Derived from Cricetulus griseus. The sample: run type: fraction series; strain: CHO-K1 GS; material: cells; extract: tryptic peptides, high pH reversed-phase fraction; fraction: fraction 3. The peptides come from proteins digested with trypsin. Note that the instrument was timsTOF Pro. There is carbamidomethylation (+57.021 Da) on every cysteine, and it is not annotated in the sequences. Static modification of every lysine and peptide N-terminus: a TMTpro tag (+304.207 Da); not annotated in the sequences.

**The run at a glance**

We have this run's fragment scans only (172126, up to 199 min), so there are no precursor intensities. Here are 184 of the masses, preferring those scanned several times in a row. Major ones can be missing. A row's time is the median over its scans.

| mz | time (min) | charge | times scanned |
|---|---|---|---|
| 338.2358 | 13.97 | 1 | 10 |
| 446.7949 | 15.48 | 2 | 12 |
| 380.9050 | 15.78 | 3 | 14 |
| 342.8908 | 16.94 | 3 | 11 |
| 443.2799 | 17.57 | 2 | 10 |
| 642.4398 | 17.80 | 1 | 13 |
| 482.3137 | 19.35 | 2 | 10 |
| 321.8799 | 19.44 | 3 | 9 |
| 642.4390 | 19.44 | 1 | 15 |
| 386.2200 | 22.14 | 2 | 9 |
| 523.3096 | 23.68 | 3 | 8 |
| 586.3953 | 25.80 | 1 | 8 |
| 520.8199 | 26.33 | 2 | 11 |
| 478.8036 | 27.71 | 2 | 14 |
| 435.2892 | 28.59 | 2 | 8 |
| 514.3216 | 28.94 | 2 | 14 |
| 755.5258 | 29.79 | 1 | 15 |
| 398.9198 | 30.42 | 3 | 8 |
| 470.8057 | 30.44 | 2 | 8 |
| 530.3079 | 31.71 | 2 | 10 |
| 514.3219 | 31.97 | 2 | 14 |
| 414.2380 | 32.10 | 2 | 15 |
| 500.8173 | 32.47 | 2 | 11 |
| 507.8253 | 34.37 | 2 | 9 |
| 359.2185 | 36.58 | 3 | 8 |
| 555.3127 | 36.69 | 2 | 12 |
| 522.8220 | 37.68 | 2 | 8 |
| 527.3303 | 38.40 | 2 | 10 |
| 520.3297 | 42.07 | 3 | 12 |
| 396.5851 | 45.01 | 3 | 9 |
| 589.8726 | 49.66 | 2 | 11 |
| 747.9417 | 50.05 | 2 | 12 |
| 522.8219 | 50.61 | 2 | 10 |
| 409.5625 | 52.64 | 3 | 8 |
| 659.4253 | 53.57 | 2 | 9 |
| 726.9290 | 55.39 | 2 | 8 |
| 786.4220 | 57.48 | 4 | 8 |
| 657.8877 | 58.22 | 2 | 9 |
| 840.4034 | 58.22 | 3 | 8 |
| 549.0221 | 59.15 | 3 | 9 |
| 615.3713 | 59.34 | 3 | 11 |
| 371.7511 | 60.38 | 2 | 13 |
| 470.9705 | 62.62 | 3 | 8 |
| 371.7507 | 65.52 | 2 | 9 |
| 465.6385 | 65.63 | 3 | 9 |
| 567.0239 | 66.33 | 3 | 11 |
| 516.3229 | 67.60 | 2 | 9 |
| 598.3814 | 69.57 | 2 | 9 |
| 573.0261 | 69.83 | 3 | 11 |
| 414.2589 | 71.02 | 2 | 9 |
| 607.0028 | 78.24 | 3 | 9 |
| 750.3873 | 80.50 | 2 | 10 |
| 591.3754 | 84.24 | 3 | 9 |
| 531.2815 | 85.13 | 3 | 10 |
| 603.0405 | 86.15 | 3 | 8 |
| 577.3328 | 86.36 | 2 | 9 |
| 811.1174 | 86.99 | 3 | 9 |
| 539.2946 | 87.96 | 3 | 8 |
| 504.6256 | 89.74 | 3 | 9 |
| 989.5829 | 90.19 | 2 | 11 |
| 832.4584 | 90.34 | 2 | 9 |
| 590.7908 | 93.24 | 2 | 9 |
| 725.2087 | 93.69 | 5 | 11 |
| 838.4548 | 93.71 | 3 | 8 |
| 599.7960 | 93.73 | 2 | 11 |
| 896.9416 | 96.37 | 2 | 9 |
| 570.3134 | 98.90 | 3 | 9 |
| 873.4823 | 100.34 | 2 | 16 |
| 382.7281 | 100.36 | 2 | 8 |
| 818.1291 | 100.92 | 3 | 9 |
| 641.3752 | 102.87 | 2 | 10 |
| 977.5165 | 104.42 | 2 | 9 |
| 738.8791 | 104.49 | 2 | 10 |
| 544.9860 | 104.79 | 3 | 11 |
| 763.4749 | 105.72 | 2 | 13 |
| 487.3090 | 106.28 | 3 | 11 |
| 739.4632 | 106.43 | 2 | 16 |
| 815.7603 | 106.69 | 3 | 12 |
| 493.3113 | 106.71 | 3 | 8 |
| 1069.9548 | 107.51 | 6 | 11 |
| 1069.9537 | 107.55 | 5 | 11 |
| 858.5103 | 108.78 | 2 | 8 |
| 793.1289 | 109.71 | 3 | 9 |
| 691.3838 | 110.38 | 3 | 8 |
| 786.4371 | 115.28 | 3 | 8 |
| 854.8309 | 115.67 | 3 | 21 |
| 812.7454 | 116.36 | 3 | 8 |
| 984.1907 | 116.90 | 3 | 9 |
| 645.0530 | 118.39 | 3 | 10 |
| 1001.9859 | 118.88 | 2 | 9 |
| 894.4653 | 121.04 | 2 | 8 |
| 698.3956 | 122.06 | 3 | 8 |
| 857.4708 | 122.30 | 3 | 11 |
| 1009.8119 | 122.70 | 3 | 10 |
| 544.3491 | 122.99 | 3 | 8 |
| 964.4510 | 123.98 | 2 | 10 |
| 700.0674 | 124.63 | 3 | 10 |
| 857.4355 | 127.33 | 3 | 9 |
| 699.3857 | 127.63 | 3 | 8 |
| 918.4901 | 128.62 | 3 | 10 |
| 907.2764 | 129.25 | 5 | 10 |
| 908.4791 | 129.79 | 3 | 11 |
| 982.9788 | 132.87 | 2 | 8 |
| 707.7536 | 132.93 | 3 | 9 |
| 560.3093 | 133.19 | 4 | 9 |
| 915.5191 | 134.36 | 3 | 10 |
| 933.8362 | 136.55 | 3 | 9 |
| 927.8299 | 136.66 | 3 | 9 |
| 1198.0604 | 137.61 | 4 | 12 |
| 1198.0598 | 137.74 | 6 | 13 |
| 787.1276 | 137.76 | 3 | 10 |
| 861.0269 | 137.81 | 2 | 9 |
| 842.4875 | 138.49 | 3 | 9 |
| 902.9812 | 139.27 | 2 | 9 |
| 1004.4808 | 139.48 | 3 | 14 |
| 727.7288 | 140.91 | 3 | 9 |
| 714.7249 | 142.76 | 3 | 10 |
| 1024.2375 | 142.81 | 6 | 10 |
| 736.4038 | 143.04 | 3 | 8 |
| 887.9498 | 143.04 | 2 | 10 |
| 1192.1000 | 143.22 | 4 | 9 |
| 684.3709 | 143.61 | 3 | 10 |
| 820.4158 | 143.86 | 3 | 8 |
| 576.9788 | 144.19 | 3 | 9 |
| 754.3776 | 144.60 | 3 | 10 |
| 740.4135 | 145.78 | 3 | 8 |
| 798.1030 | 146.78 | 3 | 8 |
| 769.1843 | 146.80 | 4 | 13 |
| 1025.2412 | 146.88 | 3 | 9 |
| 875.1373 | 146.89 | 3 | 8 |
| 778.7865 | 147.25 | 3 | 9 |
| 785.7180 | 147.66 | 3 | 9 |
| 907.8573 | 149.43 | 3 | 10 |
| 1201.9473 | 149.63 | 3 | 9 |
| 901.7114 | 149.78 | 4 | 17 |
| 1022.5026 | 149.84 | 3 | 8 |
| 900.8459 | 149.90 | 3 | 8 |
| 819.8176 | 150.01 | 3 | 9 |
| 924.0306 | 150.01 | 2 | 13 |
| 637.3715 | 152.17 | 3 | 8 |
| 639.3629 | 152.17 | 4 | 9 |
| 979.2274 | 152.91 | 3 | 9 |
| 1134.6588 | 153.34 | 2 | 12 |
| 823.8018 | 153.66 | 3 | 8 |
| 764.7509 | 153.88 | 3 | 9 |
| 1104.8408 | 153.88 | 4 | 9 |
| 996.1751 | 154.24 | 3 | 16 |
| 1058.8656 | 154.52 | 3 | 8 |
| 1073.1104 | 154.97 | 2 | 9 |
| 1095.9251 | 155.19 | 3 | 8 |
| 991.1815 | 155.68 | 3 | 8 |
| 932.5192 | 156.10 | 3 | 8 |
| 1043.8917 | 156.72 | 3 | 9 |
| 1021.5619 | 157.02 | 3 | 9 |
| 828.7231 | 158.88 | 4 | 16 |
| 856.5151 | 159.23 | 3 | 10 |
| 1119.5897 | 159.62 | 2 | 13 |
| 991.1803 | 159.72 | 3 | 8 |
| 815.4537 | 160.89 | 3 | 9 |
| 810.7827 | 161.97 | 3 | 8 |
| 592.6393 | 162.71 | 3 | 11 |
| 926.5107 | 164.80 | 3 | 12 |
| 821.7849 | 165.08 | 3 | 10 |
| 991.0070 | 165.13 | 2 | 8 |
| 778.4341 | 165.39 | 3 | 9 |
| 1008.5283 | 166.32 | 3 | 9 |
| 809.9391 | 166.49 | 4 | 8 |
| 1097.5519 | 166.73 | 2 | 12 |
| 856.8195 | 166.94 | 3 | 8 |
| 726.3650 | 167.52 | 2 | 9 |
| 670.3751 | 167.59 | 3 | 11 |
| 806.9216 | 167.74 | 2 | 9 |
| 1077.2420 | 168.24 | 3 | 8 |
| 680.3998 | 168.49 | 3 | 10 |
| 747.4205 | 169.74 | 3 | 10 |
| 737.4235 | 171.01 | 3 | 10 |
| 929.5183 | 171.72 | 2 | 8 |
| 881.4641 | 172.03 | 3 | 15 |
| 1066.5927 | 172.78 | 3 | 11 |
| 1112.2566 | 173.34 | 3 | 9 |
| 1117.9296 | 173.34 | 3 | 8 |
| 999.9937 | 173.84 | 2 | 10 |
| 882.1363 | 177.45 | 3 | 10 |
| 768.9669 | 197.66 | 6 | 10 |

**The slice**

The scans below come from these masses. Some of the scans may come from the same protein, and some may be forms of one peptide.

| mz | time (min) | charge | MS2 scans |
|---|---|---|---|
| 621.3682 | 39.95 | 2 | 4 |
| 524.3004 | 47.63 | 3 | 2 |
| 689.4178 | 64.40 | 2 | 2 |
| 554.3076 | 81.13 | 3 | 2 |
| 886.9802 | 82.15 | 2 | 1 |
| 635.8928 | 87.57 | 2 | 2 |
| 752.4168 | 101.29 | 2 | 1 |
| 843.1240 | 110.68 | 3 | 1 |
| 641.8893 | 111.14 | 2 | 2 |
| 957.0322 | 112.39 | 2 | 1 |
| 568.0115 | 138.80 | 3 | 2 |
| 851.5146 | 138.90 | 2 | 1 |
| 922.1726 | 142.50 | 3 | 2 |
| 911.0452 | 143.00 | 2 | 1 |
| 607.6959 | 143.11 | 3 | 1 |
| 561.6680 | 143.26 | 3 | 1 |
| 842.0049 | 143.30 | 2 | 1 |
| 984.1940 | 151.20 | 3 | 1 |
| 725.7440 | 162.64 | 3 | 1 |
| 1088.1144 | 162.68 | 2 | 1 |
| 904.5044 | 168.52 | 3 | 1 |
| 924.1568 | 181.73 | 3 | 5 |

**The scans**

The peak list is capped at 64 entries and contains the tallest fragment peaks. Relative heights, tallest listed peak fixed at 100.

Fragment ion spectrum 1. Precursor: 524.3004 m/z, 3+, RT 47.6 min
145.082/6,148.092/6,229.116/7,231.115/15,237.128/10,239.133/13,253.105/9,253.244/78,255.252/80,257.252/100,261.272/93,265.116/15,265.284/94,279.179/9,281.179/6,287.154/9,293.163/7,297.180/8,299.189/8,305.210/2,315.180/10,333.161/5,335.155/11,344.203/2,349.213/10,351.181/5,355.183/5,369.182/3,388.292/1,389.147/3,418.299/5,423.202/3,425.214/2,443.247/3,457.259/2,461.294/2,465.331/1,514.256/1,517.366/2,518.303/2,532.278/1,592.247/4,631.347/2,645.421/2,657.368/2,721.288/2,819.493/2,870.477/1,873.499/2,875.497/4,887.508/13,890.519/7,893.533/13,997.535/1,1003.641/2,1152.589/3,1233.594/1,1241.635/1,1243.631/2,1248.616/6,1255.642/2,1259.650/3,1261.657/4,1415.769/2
First choice: LKEQECR
Certainty: 0.55
Runners-up: none
Protein: V-type proton ATPase subunit (Atp6v0d1, G3HZM3), if the peptide is right
Ions assigned: 335.16 y(2) | 418.30 b(1) | 592.25 y(4) | 721.29 y(5) | 518.30 precursor-H2O+++

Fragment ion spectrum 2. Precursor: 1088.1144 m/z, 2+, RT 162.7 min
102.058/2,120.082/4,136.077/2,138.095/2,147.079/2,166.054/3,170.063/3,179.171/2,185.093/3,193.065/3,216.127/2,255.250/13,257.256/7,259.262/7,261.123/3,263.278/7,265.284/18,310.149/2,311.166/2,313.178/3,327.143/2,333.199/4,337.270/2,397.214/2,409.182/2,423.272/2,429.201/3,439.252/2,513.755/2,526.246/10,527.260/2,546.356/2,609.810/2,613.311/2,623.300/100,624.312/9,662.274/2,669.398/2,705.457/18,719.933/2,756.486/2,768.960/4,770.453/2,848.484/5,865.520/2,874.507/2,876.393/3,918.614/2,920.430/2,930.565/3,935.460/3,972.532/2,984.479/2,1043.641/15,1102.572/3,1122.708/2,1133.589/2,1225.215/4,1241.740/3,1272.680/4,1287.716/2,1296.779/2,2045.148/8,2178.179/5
First choice: LSSLPQIPTPTLPPPPSE
Certainty: 0.75
Runners-up: none
Protein: RING finger protein 214 (Rnf214, G3IAK3), if the peptide is right
Ions assigned: 623.30 y(6) | 705.46 b(4) | 1043.64 b(7) | 526.25 y(5) | 185.09 int. PS | 429.20 y(4) | 930.57 b(6) | 1241.74 b(9)

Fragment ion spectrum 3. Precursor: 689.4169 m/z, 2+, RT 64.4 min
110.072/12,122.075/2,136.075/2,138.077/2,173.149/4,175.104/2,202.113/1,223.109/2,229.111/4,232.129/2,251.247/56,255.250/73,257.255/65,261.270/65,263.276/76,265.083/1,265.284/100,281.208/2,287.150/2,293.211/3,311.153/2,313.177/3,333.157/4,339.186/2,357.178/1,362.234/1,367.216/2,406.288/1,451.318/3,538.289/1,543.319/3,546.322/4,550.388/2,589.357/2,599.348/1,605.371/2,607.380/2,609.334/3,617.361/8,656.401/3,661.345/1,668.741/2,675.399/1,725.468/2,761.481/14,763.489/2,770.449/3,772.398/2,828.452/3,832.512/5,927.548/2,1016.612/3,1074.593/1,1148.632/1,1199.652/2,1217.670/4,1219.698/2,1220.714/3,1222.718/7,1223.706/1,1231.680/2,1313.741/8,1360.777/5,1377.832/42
First choice: GPSAPNVK
Certainty: 0.90
Runners-up: none
Protein: Ubiquitin carboxyl-terminal hydrolase (H671_1g1368, A0A061IMA7)
Ions assigned: 1377.83 precursor | 761.48 y(4) | 617.36 b(4) | 832.51 y(5) | 546.32 b(3) | 1016.61 y(7) | 451.32 y(1) | 828.45 b(6) | 550.39 y(2) | 599.35 b(4)-H2O | 362.23 b(1)

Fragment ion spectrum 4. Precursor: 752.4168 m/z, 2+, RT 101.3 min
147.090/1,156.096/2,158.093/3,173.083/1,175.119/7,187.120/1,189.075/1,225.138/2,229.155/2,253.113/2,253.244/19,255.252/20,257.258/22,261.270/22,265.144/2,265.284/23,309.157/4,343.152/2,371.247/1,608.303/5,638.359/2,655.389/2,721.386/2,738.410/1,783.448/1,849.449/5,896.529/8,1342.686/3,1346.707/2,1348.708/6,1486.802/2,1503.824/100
First choice: GMDLQPGNVLR
Certainty: 0.90
Runners-up: none
Protein: Leucine rich repeat containing 47 (A0A8C2M7L6)
Ions assigned: 1503.82 precursor | 896.53 y(8) | 175.12 y(1) | 849.45 b(5) | 608.30 b(3) | 158.09 y(1)-NH3 | 655.39 y(6) | 721.39 b(4) | 638.36 y(6)-NH3 | 783.45 y(7)

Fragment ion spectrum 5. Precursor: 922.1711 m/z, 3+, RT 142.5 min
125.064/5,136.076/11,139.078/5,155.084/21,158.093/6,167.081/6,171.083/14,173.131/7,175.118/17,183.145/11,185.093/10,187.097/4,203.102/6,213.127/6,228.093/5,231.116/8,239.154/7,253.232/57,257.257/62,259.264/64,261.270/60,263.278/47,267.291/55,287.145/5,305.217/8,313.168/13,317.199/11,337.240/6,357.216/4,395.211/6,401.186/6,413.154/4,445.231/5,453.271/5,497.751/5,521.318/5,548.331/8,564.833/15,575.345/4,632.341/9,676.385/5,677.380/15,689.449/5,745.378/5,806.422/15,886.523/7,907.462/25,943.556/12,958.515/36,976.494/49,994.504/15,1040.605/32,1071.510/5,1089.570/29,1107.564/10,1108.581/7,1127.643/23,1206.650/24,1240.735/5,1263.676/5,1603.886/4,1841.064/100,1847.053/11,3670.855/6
First choice: SGVEETSLVGSSSISPGPLTSLSLR
Certainty: 0.99
Runners-up: none
Protein: PHD finger protein 3 (H671_1g2434, A0A061IJH9)
Ions assigned: 976.49 b(7)-H2O | 1040.61 y(10) | 1089.57 b(8)-H2O | 907.46 b(6) | 1206.65 b(9) | 1127.64 y(11) | 175.12 y(1) | 806.42 b(5) | 677.38 b(4) | 994.50 b(7) | 943.56 y(9) | 1107.56 b(8) | 548.33 b(3) | 886.52 y(8) | 158.09 y(1)-NH3 | 1240.74 y(12) | 1263.68 b(10) | 575.35 y(5)

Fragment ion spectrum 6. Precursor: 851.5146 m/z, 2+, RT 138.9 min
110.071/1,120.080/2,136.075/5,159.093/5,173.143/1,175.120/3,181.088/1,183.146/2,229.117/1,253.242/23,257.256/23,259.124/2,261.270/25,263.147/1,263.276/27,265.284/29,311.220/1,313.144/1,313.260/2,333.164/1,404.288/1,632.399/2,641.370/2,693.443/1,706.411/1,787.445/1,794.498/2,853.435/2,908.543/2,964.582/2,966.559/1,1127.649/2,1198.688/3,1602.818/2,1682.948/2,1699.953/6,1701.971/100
First choice: VEVYLTELK
Certainty: 0.90
Runners-up: none
Protein: Ubiquitin carboxyl-terminal hydrolase (H671_1g1368, A0A061IMA7)
Ions assigned: 136.08 imm Y | 908.54 b(5) | 632.40 b(3) | 794.50 y(4) | 641.37 y(8)-NH3++ | 404.29 b(1) | 693.44 y(3)

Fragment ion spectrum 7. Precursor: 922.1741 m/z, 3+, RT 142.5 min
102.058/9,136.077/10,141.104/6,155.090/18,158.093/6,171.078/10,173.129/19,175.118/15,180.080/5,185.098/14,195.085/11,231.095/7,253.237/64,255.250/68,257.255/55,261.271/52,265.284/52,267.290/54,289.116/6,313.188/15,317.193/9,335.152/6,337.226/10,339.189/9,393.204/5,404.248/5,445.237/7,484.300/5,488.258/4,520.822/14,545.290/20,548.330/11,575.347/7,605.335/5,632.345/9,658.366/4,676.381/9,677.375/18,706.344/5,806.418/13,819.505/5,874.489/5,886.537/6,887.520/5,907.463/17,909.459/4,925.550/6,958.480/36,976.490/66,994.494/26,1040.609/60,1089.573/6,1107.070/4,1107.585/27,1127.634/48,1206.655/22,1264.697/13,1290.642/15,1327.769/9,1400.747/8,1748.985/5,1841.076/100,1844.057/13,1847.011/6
The same precursor as scan 5 and at about the same time. Shared peaks include that scan's b(7), b(8), b(9), y(1), y(5), y(8), y(10) and y(11).
First choice: SGVEETSLVGSSSISPGPLTSLSLR
Certainty: 0.90
Runners-up: none
Protein: PHD finger protein 3 (H671_1g2434, A0A061IJH9)
Ions assigned: 976.49 b(7)-H2O | 1040.61 y(10) | 1127.63 y(11) | 1107.59 b(8) | 994.49 b(7) | 1206.66 b(9) | 677.38 b(4) | 907.46 b(6) | 175.12 y(1) | 806.42 b(5) | 548.33 b(3) | 575.35 y(5) | 886.54 y(8) | 1089.57 b(8)-H2O | 925.55 y(9)-H2O | 158.09 y(1)-NH3

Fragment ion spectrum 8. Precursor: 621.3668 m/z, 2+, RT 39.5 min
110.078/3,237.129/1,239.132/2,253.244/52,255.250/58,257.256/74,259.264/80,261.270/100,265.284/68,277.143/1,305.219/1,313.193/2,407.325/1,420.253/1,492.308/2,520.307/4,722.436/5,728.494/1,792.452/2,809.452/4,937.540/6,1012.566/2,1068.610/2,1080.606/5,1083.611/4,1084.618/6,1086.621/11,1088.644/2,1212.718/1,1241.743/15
First choice: no peptide assigned

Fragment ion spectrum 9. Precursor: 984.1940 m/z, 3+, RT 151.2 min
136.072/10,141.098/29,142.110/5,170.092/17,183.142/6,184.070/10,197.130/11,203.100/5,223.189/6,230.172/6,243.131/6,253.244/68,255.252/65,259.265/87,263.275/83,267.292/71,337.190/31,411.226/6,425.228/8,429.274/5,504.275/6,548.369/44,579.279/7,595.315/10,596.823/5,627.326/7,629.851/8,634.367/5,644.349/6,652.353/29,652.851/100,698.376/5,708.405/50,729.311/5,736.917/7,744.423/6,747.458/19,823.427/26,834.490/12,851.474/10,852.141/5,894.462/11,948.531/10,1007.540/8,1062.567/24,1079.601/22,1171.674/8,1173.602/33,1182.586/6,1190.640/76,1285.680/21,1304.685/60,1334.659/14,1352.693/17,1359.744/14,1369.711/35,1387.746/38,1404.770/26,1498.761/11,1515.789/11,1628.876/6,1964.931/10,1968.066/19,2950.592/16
First choice: TLDLSNNQLTEIPAELADCPK
Certainty: 0.99
Runners-up: none
Protein: Leucine rich repeat containing 47 (A0A8C2M7L6)
Ions assigned: 652.85 y(9)++ | 1190.64 b(8) | 1304.69 y(9) | 708.41 y(3) | 548.37 y(2) | 1387.75 b(10)-NH3 | 1173.60 b(8)-NH3 | 1404.77 b(10) | 823.43 y(4) | 1062.57 b(7) | 747.46 b(4) | 834.49 b(5) | 1515.79 b(11)-H2O | 894.46 y(5) | 595.32 y(8)-H2O++ | 948.53 b(6) | 1007.54 y(6) | 411.23 int. EIPA | 504.28 y(6)++ | 1628.88 b(12)-H2O | 634.37 b(3)

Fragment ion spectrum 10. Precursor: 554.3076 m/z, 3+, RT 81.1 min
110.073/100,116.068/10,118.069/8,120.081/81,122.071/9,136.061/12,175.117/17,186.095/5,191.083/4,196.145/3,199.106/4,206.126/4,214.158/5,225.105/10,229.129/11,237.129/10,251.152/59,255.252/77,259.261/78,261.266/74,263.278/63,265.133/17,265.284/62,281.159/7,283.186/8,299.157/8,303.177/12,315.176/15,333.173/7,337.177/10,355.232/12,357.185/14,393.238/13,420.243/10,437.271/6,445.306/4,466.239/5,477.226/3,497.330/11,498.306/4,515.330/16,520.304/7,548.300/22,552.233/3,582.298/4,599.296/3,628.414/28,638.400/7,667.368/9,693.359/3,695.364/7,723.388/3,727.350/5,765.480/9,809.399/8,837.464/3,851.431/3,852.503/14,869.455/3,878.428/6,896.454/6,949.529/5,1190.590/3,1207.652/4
First choice: DQFNSHIQLVR
Certainty: 0.99
Runners-up: none
Protein: RING finger protein 214 (Rnf214, G3IAK3)
Ions assigned: 110.07 imm H | 120.08 imm F | 628.41 y(5) | 548.30 b(2) | 175.12 y(1) | 515.33 y(4) | 852.50 y(7) | 355.23 int. IQL | 420.24 b(1) | 765.48 y(6) | 667.37 a(3) | 809.40 b(4) | 695.36 b(3) | 520.30 a(2) | 896.45 b(5) | 878.43 b(5)-H2O | 949.53 y(8)-NH3 | 466.24 int. SHIQ | 498.31 y(4)-NH3

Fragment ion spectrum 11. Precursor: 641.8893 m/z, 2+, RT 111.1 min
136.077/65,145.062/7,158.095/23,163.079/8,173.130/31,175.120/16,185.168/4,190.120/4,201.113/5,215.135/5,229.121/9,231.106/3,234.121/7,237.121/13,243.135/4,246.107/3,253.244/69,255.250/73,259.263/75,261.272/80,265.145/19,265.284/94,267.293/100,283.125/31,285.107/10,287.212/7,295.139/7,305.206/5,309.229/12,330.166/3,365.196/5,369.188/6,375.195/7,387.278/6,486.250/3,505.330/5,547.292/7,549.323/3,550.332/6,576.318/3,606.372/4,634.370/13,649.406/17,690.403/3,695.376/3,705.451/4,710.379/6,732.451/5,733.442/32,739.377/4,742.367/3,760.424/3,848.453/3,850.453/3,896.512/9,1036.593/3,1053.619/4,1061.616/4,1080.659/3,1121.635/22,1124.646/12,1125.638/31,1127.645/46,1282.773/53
First choice: SLEVYLVR
Certainty: 0.98
Runners-up: none
Protein: Ubiquitin carboxyl-terminal hydrolase (H671_1g1368, A0A061IMA7)
Ions assigned: 136.08 imm Y | 1282.77 precursor | 733.44 b(4) | 158.10 y(1)-NH3 | 649.41 y(5) | 175.12 y(1) | 634.37 b(3) | 896.51 b(5) | 387.28 y(3) | 550.33 y(4) | 505.33 b(2) | 606.37 a(3) | 705.45 a(4) | 760.42 y(6)-H2O

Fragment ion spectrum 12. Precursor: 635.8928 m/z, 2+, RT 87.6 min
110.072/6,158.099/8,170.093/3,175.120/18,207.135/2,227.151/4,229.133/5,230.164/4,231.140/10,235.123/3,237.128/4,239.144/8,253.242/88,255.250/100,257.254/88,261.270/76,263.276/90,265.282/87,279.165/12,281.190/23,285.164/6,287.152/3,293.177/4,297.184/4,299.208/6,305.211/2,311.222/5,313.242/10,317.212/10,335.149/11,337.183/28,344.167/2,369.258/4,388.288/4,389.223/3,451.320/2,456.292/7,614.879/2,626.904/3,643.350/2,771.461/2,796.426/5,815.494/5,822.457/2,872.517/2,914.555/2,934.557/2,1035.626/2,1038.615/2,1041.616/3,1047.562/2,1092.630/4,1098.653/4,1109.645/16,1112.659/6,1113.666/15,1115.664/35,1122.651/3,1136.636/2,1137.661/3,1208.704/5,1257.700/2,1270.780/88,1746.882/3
First choice: no peptide assigned

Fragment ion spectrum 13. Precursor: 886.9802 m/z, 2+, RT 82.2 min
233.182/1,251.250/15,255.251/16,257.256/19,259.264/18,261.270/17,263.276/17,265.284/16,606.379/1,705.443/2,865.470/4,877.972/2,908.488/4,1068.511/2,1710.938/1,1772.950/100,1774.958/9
First choice: STLVCPECAK
Certainty: 0.90
Runners-up: none
Protein: Ubiquitin carboxyl-terminal hydrolase (H671_1g1368, A0A061IMA7)
Ions assigned: 1772.95 precursor | 908.49 y(5) | 865.47 b(5) | 705.44 b(4) | 877.97 precursor-H2O++ | 1068.51 y(6) | 606.38 b(3)

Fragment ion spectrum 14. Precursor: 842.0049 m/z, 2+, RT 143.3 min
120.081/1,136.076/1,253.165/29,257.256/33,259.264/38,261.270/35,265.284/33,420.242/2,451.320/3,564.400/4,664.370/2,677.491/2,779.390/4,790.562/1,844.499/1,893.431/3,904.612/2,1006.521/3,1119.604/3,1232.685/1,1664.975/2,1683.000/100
First choice: DIMDNLILK
Certainty: 0.90
Runners-up: none
Protein: Leucine rich repeat containing 47 (A0A8C2M7L6)
Ions assigned: 1683.00 precursor | 564.40 y(2) | 779.39 b(4) | 451.32 y(1) | 1006.52 b(6) | 893.43 b(5) | 1119.60 b(7) | 677.49 y(3) | 420.24 b(1) | 904.61 y(5) | 664.37 b(3) | 1232.69 b(8) | 790.56 y(4)

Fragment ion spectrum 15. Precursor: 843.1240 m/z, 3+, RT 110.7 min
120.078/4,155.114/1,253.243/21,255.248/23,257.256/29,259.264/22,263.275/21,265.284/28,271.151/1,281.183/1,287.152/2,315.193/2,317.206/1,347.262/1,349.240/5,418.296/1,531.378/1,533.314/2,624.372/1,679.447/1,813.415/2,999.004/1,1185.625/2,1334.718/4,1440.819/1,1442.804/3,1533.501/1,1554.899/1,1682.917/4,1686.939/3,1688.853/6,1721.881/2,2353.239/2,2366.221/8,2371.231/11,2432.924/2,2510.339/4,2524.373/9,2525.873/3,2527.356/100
First choice: LLFEGAGSNPGDKTLEDR
Certainty: 0.90
Runners-up: none
Protein: V-type proton ATPase subunit (Atp6v0d1, G3HZM3)
Ions assigned: 2527.36 precursor | 1334.72 y(9) | 120.08 imm F | 2353.24 b(17) | 533.31 y(6)++ | 531.38 b(2) | 418.30 b(1) | 999.00 y(16)++

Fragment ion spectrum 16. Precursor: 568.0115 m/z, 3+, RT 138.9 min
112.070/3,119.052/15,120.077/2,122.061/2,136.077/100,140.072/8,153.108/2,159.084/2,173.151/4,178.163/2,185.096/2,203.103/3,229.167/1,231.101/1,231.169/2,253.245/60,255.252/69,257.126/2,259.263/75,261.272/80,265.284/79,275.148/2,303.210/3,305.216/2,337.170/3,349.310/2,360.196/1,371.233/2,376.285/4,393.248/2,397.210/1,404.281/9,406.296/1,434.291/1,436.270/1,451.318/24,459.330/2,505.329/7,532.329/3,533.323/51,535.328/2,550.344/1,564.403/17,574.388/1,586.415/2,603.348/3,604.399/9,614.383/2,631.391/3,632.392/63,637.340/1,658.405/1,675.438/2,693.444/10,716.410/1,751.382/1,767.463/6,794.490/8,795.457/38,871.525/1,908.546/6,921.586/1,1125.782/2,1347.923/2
The same neutral mass as scan 6, in a different charge state and at about the same time. The peaks in common include scan 6's b(1), b(3), b(5), y(3) and y(4).
First choice: VEVYLTELK
Certainty: 0.99
Runners-up: none
Protein: Ubiquitin carboxyl-terminal hydrolase (H671_1g1368, A0A061IMA7)
Ions assigned: 136.08 imm Y | 632.39 b(3) | 533.32 b(2) | 795.46 b(4) | 451.32 y(1) | 564.40 y(2) | 693.44 y(3) | 604.40 a(3) | 404.28 b(1) | 794.49 y(4) | 505.33 a(2) | 767.46 a(4) | 908.55 b(5) | 376.29 a(1) | 305.22 tag ion | 675.44 y(3)-H2O | 614.38 b(3)-H2O | 434.29 y(1)-NH3

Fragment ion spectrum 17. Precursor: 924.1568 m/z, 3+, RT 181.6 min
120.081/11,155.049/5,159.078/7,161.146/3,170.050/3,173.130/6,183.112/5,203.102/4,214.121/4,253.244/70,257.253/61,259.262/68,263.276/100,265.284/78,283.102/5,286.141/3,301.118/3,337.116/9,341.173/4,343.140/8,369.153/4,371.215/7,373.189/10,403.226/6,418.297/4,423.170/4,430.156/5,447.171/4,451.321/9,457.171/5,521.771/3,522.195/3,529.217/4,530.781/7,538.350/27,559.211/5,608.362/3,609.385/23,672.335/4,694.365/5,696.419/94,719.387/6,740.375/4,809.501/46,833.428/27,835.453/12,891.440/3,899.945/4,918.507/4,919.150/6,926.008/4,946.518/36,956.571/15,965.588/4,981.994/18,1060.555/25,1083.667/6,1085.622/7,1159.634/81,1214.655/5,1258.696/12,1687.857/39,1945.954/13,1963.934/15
First choice: no peptide assigned
Part of the spectrum fits: LGEDNINVVEGNEQFISASK (3+, m/z 924.49): 451.32 y(1) | 538.35 y(2) | 609.39 y(3) | 696.42 y(4) | 719.39 b(4) | 809.50 y(5) | 833.43 b(5) | 946.52 b(6) | 956.57 y(6) | 1060.56 b(7) | 1159.63 b(8) | 1258.70 b(9)

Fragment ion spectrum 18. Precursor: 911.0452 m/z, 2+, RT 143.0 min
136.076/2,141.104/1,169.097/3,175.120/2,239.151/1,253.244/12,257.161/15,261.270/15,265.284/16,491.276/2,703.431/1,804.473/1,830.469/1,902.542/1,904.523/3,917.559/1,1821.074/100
First choice: ADLVTIPAYVTVVR
Certainty: 0.90
Runners-up: none
Protein: Leucine rich repeat containing 47 (A0A8C2M7L6)
Ions assigned: 1821.07 precursor | 257.16 y(2)-NH3 | 904.52 y(8) | 175.12 y(1) | 136.08 imm Y | 491.28 b(2) | 902.54 precursor-NH3++ | 804.47 b(5) | 703.43 b(4) | 917.56 b(6)

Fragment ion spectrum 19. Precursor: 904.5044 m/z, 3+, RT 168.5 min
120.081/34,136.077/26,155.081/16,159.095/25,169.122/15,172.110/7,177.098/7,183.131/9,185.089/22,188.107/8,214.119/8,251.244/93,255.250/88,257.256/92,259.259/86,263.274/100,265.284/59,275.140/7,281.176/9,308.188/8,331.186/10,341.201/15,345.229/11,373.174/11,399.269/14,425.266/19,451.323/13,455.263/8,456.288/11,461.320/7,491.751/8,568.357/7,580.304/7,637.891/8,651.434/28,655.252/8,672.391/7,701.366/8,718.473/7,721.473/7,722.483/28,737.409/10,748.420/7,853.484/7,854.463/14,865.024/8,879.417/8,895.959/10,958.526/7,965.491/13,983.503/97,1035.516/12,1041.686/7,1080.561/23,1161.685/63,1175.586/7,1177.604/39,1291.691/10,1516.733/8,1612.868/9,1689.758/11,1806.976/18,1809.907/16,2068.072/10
First choice: SFSLDEPPLFIPDNIATVK
Certainty: 0.99
Runners-up: none
Protein: PHD finger protein 3 (H671_1g2434, A0A061IJH9)
Ions assigned: 983.50 b(6) | 1161.69 y(8) | 1177.60 b(8) | 120.08 imm F | 722.48 y(4) | 651.43 y(3) | 1080.56 b(7) | 854.46 b(5) | 451.32 y(1) | 965.49 b(6)-H2O | 865.02 y(13)++ | 637.89 y(9)++ | 568.36 int. PPLFI

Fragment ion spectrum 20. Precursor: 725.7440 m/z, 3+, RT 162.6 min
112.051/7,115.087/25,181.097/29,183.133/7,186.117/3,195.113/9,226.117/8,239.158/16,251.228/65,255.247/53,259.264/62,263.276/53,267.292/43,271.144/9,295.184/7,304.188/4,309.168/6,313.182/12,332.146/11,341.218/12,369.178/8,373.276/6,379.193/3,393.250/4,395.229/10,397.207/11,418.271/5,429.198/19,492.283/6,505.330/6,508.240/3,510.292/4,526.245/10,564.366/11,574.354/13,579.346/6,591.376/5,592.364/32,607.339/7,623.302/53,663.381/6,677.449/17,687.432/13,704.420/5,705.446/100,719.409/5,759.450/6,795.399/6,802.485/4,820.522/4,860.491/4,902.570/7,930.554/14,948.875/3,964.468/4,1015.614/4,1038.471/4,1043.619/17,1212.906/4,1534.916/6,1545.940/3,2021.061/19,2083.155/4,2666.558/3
First choice: LSSLPQIPTPTLPPPPSE
Certainty: 0.99
Runners-up: none
Protein: RING finger protein 214 (Rnf214, G3IAK3)
Ions assigned: 705.45 b(4) | 623.30 y(6) | 592.36 b(3) | 429.20 y(4) | 677.45 a(4) | 930.55 b(6) | 687.43 b(4)-H2O | 574.35 b(3)-H2O | 564.37 a(3) | 397.21 int. PTPT | 332.15 y(3) | 526.25 y(5) | 1534.92 b(12)-H2O | 505.33 b(2) | 510.29 int. PTPTL | 802.49 b(5) | 508.24 y(5)-H2O

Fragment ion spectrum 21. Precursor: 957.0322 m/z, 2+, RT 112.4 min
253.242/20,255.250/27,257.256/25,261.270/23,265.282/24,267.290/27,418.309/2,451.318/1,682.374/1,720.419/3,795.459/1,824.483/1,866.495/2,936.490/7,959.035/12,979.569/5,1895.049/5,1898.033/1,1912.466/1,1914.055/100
First choice: LLFEGAGSNPGDK
Certainty: 0.60
Runners-up: none
Protein: V-type proton ATPase subunit (Atp6v0d1, G3HZM3), if the peptide is right
Ions assigned: 720.42 y(4) | 451.32 y(1)

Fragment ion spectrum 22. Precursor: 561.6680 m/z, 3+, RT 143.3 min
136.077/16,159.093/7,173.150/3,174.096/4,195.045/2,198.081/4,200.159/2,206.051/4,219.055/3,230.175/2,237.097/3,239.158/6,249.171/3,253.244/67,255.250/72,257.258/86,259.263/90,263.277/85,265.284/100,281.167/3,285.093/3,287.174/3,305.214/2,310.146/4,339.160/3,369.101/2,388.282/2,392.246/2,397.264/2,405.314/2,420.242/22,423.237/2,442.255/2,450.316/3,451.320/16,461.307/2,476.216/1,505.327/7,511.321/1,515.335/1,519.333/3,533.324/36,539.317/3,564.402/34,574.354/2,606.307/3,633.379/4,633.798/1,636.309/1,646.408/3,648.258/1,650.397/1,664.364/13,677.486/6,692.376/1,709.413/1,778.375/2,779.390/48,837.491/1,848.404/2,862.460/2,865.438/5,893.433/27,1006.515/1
The same neutral mass as scan 14, at another charge and at about the same time. Recurring here: scan 14's b(1), b(3), b(4), b(5), b(6), y(1), y(2) and y(3).
First choice: DIMDNLILK
Certainty: 0.99
Runners-up: none
Protein: Leucine rich repeat containing 47 (A0A8C2M7L6)
Ions assigned: 779.39 b(4) | 533.32 b(2) | 564.40 y(2) | 893.43 b(5) | 420.24 b(1) | 451.32 y(1) | 664.36 b(3) | 505.33 a(2) | 677.49 y(3) | 865.44 a(5) | 305.21 tag ion | 392.25 a(1) | 1006.52 b(6)

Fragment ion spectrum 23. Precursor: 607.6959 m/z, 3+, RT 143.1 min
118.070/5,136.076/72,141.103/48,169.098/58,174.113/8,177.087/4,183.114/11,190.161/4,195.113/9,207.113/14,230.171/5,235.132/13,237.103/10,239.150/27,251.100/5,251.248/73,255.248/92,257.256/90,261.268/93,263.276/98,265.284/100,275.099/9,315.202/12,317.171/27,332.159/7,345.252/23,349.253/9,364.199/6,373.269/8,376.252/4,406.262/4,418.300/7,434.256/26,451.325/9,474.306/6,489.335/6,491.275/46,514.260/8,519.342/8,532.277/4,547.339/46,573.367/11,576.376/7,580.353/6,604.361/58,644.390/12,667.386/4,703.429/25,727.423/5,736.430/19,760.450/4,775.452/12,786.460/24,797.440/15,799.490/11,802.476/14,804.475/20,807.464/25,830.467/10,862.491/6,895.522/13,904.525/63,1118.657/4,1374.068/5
The same neutral mass as scan 18, in a different charge state and at about the same time. Recurring here: scan 18's b(2), b(4), b(5) and y(8).
First choice: ADLVTIPAYVTVVR
Certainty: 0.99
Runners-up: none
Protein: Leucine rich repeat containing 47 (A0A8C2M7L6)
Ions assigned: 136.08 imm Y | 904.53 y(8) | 604.36 b(3) | 491.28 b(2) | 807.46 y(7) | 703.43 b(4) | 786.46 b(5)-H2O | 804.48 b(5) | 736.43 y(6) | 573.37 y(5) | 576.38 a(3) | 332.16 int. PAY | 474.31 y(4) | 532.28 int. PAYVT | 376.25 b(1) | 1118.66 y(10)

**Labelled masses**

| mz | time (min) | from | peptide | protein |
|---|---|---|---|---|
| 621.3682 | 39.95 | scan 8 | no label | - |
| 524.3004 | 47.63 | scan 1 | LKEQECR (uncertain) | Atp6v0d1, if the peptide is right |
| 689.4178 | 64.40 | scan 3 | GPSAPNVK | Ubiquitin carboxyl-terminal hydrolase (A0A061IMA7) |
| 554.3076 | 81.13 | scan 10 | DQFNSHIQLVR | Rnf214 |
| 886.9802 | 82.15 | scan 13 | STLVCPECAK | Ubiquitin carboxyl-terminal hydrolase (A0A061IMA7) |
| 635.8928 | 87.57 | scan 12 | no label | - |
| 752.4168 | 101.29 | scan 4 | GMDLQPGNVLR | Leucine rich repeat containing 47 (A0A8C2M7L6) |
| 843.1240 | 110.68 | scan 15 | LLFEGAGSNPGDKTLEDR | Atp6v0d1 |
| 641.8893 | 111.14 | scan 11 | SLEVYLVR | Ubiquitin carboxyl-terminal hydrolase (A0A061IMA7) |
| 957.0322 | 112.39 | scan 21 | LLFEGAGSNPGDK (uncertain) | Atp6v0d1, if the peptide is right |
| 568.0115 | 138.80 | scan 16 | VEVYLTELK | Ubiquitin carboxyl-terminal hydrolase (A0A061IMA7) |
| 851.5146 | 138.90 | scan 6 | VEVYLTELK | Ubiquitin carboxyl-terminal hydrolase (A0A061IMA7) |
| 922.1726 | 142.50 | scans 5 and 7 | SGVEETSLVGSSSISPGPLTSLSLR | PHD finger protein 3 (A0A061IJH9) |
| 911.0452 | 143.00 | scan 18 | ADLVTIPAYVTVVR | Leucine rich repeat containing 47 (A0A8C2M7L6) |
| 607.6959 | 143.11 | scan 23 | ADLVTIPAYVTVVR | Leucine rich repeat containing 47 (A0A8C2M7L6) |
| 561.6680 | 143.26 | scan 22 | DIMDNLILK | Leucine rich repeat containing 47 (A0A8C2M7L6) |
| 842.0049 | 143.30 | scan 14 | DIMDNLILK | Leucine rich repeat containing 47 (A0A8C2M7L6) |
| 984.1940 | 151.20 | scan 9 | TLDLSNNQLTEIPAELADCPK | Leucine rich repeat containing 47 (A0A8C2M7L6) |
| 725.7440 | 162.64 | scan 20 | LSSLPQIPTPTLPPPPSE | Rnf214 |
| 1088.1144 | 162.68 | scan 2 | LSSLPQIPTPTLPPPPSE (uncertain) | Rnf214, if the peptide is right |
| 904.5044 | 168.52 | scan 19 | SFSLDEPPLFIPDNIATVK | PHD finger protein 3 (A0A061IJH9) |
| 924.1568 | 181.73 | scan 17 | no label | - |

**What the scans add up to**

- Scans 3, 6, 11, 13 and 16: 4 peptides of Ubiquitin carboxyl-terminal hydrolase (H671_1g1368, A0A061IMA7). These scans cover residues 129-137, 223-230, 415-424 and 446-453 of its 924 residues.
- Scans 4, 9, 14, 18, 22 and 23: 4 peptides of Leucine rich repeat containing 47 (A0A8C2M7L6). These scans cover residues 267-287, 401-411, 552-560 and 627-640 of its 640 residues.
- Scans 5, 7 and 19: 2 peptides of PHD finger protein 3 (H671_1g2434, A0A061IJH9). These scans cover residues 714-732 and 1572-1596 of its 2058 residues.
- Scans 10 and 20: 2 peptides of RING finger protein 214 (Rnf214, G3IAK3). These scans cover residues 413-423 and 428-445 of its 703 residues. Scan 2 may belong here too.